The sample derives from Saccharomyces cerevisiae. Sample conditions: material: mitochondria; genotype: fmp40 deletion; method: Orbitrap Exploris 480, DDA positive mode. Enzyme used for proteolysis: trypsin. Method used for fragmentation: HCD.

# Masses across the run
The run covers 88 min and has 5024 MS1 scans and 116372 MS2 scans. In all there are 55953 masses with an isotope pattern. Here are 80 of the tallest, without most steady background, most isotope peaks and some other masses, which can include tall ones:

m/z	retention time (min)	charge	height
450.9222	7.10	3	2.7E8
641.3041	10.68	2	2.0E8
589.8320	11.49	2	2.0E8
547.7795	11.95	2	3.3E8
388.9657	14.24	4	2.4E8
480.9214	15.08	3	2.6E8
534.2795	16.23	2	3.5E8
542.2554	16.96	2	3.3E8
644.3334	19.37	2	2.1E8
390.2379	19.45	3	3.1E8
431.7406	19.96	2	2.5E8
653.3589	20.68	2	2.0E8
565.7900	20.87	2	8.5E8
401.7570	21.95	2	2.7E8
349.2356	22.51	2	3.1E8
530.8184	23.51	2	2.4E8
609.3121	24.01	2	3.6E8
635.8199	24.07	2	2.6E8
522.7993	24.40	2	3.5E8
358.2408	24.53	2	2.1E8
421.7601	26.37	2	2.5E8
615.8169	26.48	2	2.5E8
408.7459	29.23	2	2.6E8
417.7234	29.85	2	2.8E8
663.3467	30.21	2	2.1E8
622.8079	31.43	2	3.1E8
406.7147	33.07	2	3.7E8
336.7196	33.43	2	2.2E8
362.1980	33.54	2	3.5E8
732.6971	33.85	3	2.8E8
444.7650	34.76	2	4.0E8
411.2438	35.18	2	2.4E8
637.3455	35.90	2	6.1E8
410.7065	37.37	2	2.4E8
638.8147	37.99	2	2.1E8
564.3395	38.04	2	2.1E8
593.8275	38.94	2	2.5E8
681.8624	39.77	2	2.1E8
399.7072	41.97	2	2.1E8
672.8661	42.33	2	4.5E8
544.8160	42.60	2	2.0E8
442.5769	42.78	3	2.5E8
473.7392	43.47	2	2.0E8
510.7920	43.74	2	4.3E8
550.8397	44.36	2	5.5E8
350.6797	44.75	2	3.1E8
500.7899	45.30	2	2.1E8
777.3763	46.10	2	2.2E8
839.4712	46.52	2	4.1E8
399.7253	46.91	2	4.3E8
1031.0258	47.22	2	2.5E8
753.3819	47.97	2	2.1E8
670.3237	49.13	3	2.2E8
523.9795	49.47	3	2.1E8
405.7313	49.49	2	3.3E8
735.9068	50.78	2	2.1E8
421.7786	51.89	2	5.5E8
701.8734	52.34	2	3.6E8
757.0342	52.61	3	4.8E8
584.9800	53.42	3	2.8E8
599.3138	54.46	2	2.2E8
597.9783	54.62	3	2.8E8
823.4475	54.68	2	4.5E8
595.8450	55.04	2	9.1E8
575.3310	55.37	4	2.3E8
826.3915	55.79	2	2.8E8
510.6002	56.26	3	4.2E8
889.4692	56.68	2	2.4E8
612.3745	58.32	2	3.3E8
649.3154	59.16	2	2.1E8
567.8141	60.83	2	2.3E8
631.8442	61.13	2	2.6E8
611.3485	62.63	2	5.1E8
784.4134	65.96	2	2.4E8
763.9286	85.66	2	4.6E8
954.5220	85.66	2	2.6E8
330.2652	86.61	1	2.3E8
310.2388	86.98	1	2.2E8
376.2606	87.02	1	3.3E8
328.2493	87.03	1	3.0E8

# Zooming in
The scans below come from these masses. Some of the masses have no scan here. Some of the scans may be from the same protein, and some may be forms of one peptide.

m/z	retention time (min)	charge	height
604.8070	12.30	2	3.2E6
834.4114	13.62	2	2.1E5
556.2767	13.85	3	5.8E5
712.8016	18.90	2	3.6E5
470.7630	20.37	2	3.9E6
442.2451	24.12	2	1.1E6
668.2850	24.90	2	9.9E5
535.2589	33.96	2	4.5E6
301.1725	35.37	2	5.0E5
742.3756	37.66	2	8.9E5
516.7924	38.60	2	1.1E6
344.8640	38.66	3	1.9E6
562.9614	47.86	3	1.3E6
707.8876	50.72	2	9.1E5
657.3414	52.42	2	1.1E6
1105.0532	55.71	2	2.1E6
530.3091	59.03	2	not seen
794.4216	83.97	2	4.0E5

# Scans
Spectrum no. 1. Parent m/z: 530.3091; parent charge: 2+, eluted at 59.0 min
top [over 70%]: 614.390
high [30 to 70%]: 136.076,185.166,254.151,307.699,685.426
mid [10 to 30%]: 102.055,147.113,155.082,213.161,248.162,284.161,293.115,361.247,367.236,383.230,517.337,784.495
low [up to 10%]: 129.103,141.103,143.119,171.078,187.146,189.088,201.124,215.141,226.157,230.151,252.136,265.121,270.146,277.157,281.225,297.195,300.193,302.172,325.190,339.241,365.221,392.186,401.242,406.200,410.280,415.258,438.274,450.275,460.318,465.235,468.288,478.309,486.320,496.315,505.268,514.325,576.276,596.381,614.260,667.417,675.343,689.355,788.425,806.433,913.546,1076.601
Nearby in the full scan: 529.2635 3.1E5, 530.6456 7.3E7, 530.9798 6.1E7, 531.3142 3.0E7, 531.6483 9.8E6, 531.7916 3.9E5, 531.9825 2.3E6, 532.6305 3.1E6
Assigned peaks: nothing assigned
Top hit: unidentified

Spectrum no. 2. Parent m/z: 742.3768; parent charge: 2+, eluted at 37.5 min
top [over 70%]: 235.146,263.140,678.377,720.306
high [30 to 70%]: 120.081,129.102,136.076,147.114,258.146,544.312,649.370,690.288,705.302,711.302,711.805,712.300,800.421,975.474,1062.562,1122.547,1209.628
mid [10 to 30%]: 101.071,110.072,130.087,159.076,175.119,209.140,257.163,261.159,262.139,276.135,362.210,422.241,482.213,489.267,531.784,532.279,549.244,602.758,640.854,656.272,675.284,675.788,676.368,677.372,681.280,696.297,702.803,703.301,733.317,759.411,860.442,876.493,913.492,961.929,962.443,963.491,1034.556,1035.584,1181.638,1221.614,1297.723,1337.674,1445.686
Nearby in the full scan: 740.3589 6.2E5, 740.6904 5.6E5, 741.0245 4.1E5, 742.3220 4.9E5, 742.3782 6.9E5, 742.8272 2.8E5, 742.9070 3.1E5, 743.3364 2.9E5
Assigned peaks: {"imm(F)": 120.081, "y1-H2O": 129.102, "y1-NH3": 130.087, "imm(Y)": 136.076, "y1": 147.114, "a2": 235.146, "b2": 263.140, "b3": 362.210, "y6": 544.312, "y8": 759.411, "y9": 860.442, "y10": 975.474, "y11": 1122.547, "y12": 1221.614}
Top hit: VYVFDTTNPSAAAK
Posterior probability: 0.99
From: Magnesium transporter MRS2, mitochondrial (MRS2, Q01926)

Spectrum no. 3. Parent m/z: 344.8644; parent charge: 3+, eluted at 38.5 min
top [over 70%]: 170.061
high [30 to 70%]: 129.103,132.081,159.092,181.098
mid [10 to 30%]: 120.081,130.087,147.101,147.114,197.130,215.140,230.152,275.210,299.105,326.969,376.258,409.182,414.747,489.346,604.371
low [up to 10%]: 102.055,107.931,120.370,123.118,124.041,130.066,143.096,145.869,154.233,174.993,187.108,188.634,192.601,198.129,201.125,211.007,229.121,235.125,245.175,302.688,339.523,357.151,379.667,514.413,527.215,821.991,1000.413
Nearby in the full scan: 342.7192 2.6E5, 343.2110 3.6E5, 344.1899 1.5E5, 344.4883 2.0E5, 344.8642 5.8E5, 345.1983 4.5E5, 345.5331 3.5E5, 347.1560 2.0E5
Assigned peaks: {"imm(E)": 102.055, "y1-H2O": 129.103, "y1-NH3": 130.087, "y1": 147.114, "imm(W)": 159.092, "y3++": 188.634, "y4++": 245.175, "y2": 275.210, "y5++": 302.688, "y3": 376.258, "y7-H2O++": 414.747, "y4": 489.346, "y5": 604.371}
Top hit: WEIDLTKK
Posterior probability: 0.99
From: Glycine--tRNA ligase 1, mitochondrial (GRS1, P38088)

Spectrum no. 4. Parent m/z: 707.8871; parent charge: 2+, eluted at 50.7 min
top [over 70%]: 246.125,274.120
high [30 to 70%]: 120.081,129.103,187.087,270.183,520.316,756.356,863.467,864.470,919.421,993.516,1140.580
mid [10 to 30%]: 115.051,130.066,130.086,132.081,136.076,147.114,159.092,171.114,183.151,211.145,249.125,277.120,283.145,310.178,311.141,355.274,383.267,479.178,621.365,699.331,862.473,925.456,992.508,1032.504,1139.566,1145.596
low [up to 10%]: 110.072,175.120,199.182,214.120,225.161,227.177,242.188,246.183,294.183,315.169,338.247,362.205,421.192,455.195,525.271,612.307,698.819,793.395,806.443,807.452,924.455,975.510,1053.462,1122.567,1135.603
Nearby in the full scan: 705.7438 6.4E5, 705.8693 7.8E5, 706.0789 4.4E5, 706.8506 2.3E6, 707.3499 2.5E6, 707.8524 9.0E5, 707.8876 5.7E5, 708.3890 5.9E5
Assigned peaks: {"y1-H2O": 129.103, "y1-NH3": 130.086, "imm(Y)": 136.076, "y1": 147.114, "b2": 171.114, "a3": 242.188, "b3": 270.183, "a4": 355.274, "y3": 362.205, "b4": 383.267, "y4": 525.271, "y5": 612.307, "y6": 699.331, "y7": 756.356, "y8": 919.421, "y9": 1032.504, "y10": 1145.596}
Top hit: LGVLLYGSSYTNK
Posterior probability: 0.99
From: Magnesium transporter MRS2, mitochondrial (MRS2, Q01926)
Further peaks fit a co-eluting peptide: SWFEGGQTPIYK, charge 2, m/z 706.85; its peaks: b2 274.120, y2 310.178, b3 421.192, y4 520.316, y5 621.365, y7 806.443, y8 863.467, y9 992.508

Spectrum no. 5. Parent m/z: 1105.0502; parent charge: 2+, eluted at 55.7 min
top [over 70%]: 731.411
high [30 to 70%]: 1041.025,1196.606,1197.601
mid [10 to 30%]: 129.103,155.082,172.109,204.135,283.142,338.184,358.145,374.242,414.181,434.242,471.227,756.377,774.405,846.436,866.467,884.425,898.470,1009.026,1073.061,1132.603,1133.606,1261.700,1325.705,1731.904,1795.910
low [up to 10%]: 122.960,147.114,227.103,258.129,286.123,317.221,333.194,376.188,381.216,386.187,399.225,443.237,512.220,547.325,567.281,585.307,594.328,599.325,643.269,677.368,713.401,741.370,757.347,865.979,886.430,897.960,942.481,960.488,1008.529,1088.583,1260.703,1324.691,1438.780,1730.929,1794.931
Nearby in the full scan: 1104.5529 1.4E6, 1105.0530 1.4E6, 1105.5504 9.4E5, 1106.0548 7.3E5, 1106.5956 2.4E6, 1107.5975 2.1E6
Assigned peaks: {"y1-H2O": 129.103, "y1": 147.114, "b7": 884.425, "precursor-CH4SO++": 1073.061, "b10": 1197.601, "b11-CH4SO": 1261.700, "b11": 1325.705, "y12": 1438.780}
Top hit: VM[+15.9949]TYYPLVTIQDSLQYMK
Posterior probability: 0.30
From: Uncharacterized protein YAL037W (YAL037W, P39728), if the peptide is right

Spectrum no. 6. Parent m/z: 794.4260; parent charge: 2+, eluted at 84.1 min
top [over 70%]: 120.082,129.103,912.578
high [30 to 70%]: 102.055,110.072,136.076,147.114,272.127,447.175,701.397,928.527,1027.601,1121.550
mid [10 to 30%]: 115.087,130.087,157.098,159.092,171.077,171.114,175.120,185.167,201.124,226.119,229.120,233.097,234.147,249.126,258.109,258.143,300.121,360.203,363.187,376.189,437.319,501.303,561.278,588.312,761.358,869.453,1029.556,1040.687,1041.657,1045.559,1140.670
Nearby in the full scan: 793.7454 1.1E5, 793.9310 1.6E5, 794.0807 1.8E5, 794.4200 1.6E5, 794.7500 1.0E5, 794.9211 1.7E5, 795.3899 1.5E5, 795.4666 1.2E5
Assigned peaks: {"imm(E)": 102.055, "b2-H2O": 171.077, "y1": 175.120, "b3-H2O": 300.121, "y3": 360.203, "b4": 447.175, "y5": 588.312, "y6": 701.397, "y8": 928.527, "y9": 1027.601, "y10": 1140.670}
Top hit: STEEIVNIILDANR picked at isotope +1
Posterior probability: 0.99
From: Magnesium transporter MRS2, mitochondrial (MRS2, Q01926)

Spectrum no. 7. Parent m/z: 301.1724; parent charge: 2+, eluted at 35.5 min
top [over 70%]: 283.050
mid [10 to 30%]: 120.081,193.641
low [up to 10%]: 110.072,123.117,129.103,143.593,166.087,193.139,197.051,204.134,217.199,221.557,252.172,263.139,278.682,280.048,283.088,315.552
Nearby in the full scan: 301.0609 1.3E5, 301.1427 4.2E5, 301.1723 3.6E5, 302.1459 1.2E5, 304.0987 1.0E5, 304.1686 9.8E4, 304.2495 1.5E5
Assigned peaks: nothing assigned
Top hit: no peptide assigned

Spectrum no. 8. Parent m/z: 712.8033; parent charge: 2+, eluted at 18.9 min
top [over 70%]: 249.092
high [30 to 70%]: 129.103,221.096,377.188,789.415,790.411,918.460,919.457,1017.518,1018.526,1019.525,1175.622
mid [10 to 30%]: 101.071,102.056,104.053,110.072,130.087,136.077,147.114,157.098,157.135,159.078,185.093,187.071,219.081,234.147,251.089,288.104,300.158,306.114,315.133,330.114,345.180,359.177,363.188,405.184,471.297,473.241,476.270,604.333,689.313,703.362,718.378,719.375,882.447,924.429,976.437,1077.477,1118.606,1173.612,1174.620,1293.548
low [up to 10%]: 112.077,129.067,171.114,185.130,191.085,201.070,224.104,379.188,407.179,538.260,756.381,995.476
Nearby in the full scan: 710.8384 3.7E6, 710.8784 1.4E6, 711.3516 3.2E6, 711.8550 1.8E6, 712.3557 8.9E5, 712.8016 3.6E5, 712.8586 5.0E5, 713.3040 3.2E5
Assigned peaks: {"imm(E)": 102.056, "imm(M)": 104.053, "y1-H2O": 129.103, "y1-NH3": 130.087, "imm(Y)": 136.077, "y1": 147.114, "a2": 191.085, "b2-H2O": 201.070, "b2": 219.081, "b3-H2O": 330.114, "y3": 473.241, "y5": 689.313, "y8": 976.437, "y9": 1077.477, "y11": 1293.548}
Top hit: MSETGETSEYYK
Posterior probability: 0.99
From: Cytochrome oxidase assembly factor 4 (COA4, Q05809)

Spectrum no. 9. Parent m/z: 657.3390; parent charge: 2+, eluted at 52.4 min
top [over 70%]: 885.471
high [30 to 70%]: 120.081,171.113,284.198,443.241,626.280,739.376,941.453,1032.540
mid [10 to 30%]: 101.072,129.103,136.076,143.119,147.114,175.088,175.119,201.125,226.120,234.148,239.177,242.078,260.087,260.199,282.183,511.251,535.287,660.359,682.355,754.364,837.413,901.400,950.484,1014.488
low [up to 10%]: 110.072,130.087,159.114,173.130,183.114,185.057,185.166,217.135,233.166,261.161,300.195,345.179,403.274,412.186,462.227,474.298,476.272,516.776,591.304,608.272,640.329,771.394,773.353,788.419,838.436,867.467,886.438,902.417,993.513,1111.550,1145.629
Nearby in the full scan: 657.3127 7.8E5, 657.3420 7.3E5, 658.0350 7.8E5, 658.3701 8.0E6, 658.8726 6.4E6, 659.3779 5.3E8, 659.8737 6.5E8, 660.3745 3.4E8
Assigned peaks: {"y1-H2O": 129.103, "y1-NH3": 130.087, "imm(Y)": 136.076, "y1": 147.114, "a2": 173.130, "b2-H2O": 183.114, "b2": 201.125, "y2": 234.148, "b3-H2O": 282.183, "b3": 300.195, "y3-H2O": 345.179, "y4": 476.272, "y5": 591.304, "y6": 754.364, "y7": 901.400, "y8-CH4SO": 950.484, "y8": 1014.488}
Top hit: LSVLM[+15.9949]YDLESK
Posterior probability: 0.99
From: Magnesium transporter MRS2, mitochondrial (MRS2, Q01926)

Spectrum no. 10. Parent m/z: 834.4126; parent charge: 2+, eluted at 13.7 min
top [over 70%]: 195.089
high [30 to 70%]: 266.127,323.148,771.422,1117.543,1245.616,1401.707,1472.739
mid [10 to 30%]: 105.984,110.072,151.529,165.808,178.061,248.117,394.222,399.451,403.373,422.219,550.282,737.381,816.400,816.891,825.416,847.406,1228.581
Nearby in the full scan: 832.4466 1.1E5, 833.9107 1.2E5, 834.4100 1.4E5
Assigned peaks: {"imm(H)": 110.072, "b2": 195.089, "b3-H2O": 248.117, "b3": 266.127, "b4": 323.148, "a5": 394.222, "b5": 422.219, "b6": 550.282, "precursor-NH3++": 825.416, "y7": 847.406, "y10": 1117.543, "y11-NH3": 1228.581, "y11": 1245.616, "y13": 1401.707, "y14": 1472.739}
Top hit: GHAGVQGNVSAETHFR picked at isotope +1
Posterior probability: 0.90
From: BolA-like protein 1 (BOL1, Q3E793)

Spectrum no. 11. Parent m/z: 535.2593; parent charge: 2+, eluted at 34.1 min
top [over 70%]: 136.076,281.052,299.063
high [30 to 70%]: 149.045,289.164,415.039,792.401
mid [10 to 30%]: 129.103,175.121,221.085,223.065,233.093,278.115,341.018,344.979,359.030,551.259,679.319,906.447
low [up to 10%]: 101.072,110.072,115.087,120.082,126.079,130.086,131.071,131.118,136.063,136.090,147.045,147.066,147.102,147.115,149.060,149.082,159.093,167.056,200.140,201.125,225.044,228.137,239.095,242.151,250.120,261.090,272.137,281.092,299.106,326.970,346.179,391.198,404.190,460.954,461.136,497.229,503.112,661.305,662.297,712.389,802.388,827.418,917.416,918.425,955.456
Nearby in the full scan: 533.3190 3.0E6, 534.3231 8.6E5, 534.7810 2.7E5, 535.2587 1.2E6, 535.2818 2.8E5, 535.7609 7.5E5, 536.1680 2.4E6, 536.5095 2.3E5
Assigned peaks: {"imm(Q)": 101.072, "imm(F)": 120.082, "imm(Y)": 136.076, "y1": 175.121, "a2": 250.120, "b2-NH3": 261.090, "y2-NH3": 272.137, "b2": 278.115, "y2": 289.164, "b3": 391.198, "y3": 404.190, "y4": 551.259, "y5-H2O": 661.305, "y5-NH3": 662.297, "y5": 679.319, "y6": 792.401, "y7": 906.447}
Top hit: YNLQFDNR
Posterior probability: 0.99
From: Sorting assembly machinery 37 kDa subunit (SAM37, P50110)

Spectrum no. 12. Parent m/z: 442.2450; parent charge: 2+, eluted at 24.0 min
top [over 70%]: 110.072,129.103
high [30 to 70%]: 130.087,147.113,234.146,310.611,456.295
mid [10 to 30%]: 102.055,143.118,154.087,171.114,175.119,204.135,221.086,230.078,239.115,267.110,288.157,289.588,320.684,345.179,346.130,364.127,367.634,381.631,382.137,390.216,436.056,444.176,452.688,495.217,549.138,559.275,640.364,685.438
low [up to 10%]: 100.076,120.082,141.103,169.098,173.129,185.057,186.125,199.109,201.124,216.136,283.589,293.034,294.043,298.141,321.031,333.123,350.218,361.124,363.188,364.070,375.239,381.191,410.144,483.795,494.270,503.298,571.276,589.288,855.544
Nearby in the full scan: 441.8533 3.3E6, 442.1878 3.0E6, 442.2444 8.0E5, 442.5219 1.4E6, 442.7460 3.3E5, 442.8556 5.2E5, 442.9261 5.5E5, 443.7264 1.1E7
Assigned peaks: {"imm(H)": 110.072, "y1-H2O": 129.103, "y1-NH3": 130.087, "y1": 147.113, "y2-H2O": 186.125, "y2": 204.135, "a3": 216.136, "y5++": 320.684, "internal VHL": 350.218, "b4": 381.191, "y3": 390.216, "b5": 494.270, "y4": 503.298, "y5": 640.364}
Top hit: GSVHLWGK
Posterior probability: 0.99
From: Sorting assembly machinery 37 kDa subunit (SAM37, P50110)

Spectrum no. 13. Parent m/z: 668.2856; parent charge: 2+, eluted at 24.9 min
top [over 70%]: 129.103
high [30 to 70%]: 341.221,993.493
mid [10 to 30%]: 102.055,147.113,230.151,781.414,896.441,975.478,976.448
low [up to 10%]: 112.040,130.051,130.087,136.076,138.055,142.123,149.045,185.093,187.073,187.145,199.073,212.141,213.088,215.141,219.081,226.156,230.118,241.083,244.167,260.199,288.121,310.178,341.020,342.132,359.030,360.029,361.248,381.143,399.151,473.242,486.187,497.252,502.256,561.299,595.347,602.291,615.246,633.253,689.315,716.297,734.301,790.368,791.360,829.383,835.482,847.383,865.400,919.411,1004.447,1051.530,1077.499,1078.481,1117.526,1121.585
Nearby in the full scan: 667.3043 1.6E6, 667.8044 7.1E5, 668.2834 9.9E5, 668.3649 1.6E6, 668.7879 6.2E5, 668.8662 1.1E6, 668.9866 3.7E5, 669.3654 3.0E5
Against scan 8, this peptide measures about 89.04 Da lighter. Shared peaks include scan 8's y1, y3 and y5. Shifted by that mass: that scan's b2 to 130.051 (b1 here).
Assigned peaks: {"a1": 102.055, "y1-H2O": 129.103, "b1": 130.051, "y1-NH3": 130.087, "imm(Y)": 136.076, "y1": 147.113, "b2-H2O": 241.083, "y2": 310.178, "b3-H2O": 342.132, "b4-H2O": 399.151, "y3": 473.242, "y4": 602.291, "y5": 689.315, "y6": 790.368, "y7": 919.411}
Top hit: [+42.0106]-SETGETSEYYK
Posterior probability: 0.99
From: Cytochrome oxidase assembly factor 4 (COA4, Q05809)

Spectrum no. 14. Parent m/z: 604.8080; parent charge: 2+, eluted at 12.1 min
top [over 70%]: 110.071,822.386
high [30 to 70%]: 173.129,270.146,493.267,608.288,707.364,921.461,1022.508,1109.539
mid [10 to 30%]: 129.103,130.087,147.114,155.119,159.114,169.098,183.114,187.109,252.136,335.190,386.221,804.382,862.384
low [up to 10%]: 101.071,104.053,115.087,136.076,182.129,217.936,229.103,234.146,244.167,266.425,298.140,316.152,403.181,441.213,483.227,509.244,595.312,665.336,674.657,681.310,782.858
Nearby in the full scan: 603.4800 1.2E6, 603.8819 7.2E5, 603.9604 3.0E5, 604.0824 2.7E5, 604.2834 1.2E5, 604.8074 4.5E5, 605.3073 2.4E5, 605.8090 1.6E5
Assigned peaks: {"y1-H2O": 129.103, "y1-NH3": 130.087, "y1": 147.114, "a2": 159.114, "b2-H2O": 169.098, "b2": 187.109, "y2": 234.146, "b3-H2O": 270.146, "internal TVD-H2O": 298.140, "internal TVD": 316.152, "y8-NH3++": 403.181, "y5": 493.267, "y6": 608.288, "y7": 707.364, "y8-H2O": 804.382, "y8": 822.386, "y9": 921.461, "y10": 1022.508, "y11": 1109.539}
Top hit: VSTVDVDGTTSK
Posterior probability: 0.99
From: Cytochrome oxidase assembly factor 4 (COA4, Q05809)

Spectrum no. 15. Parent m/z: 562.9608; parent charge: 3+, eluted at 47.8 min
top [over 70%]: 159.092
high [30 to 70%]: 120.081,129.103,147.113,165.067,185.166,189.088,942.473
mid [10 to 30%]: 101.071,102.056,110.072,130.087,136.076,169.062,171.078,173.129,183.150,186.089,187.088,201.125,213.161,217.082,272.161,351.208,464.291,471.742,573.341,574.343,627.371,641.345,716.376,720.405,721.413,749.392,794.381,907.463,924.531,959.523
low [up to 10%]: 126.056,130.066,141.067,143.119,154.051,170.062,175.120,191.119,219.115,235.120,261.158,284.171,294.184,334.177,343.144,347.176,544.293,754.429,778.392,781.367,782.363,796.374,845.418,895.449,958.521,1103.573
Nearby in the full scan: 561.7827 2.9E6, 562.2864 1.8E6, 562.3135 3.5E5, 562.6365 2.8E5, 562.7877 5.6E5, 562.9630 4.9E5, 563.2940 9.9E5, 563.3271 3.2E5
Assigned peaks: {"imm(H)": 110.072, "imm(F)": 120.081, "y1-H2O": 129.103, "y1-NH3": 130.087, "y1": 147.113, "b2-NH3": 169.062, "b2": 186.089, "y2": 294.184, "y5": 627.371, "y9": 1103.573}
Top hit: ANPSTLTNNFPHVFK
Posterior probability: 0.90
From: Uncharacterized protein YMR130W (YMR130W, Q04223)

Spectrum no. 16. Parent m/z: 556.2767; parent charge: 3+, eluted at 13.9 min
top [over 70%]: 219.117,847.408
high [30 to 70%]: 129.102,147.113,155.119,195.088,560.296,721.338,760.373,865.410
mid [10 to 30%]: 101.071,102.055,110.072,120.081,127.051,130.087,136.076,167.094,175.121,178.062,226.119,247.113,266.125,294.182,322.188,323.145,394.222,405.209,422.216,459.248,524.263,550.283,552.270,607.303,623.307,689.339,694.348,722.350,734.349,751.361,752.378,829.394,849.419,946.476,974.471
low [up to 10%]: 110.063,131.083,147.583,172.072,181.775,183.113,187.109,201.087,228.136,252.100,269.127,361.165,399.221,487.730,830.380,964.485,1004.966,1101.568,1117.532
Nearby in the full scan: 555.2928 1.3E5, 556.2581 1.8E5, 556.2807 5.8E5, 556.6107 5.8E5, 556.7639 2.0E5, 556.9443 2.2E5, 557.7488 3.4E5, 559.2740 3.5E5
Assigned peaks: {"imm(Q)": 101.071, "imm(E)": 102.055, "imm(H)": 110.072, "imm(F)": 120.081, "a2": 167.094, "internal GN": 172.072, "y1": 175.121, "internal VS": 187.109, "b2": 195.088, "internal AE": 201.087, "internal VQ": 228.136, "b3": 266.125, "y2": 322.188, "b4": 323.145, "a5": 394.222, "b5": 422.216, "y3": 459.248, "y4": 560.296, "b7": 607.303, "y11++": 623.307, "y5": 689.339, "b8": 721.338, "y6": 760.373, "y7-H2O": 829.394, "y7-NH3": 830.380, "y7": 847.408, "y8": 946.476, "y10": 1117.532}
Top hit: GHAGVQGNVSAETHFR
Posterior probability: 0.99
From: BolA-like protein 1 (BOL1, Q3E793)

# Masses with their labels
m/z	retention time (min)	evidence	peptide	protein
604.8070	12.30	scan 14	VSTVDVDGTTSK	COA4
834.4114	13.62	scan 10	GHAGVQGNVSAETHFR picked at isotope +1	BOL1
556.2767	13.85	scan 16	GHAGVQGNVSAETHFR	BOL1
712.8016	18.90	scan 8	MSETGETSEYYK	COA4
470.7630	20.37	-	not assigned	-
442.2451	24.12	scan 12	GSVHLWGK	SAM37
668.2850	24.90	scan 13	[+42.0106]-SETGETSEYYK	COA4
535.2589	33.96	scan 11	YNLQFDNR	SAM37
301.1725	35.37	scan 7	not assigned	-
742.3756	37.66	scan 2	VYVFDTTNPSAAAK	MRS2
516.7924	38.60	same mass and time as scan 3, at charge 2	WEIDLTKK	GRS1
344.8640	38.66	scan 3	WEIDLTKK	GRS1
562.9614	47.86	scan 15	ANPSTLTNNFPHVFK	YMR130W
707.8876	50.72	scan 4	LGVLLYGSSYTNK	MRS2
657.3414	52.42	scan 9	LSVLM[+15.9949]YDLESK	MRS2
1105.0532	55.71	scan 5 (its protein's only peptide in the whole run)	VM[+15.9949]TYYPLVTIQDSLQYMK (only a guess)	YAL037W, if the peptide is right (rests on one peptide)
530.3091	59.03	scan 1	not assigned	-
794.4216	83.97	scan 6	STEEIVNIILDANR picked at isotope +1	MRS2

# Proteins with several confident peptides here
- Scans 2, 4, 6 and 9: 4 peptides of Magnesium transporter MRS2, mitochondrial (MRS2, Q01926). These scans cover residues 135-159, 292-305 and 415-427 of its 470 residues.
- Scans 8, 13 and 14: 3 peptides of Cytochrome oxidase assembly factor 4 (COA4, Q05809). These scans cover residues 1-12 and 79-90 of its 96 residues.
- Scans 11 and 12: 2 peptides of Sorting assembly machinery 37 kDa subunit (SAM37, P50110). These scans cover residues 4-11 and 221-228 of its 327 residues.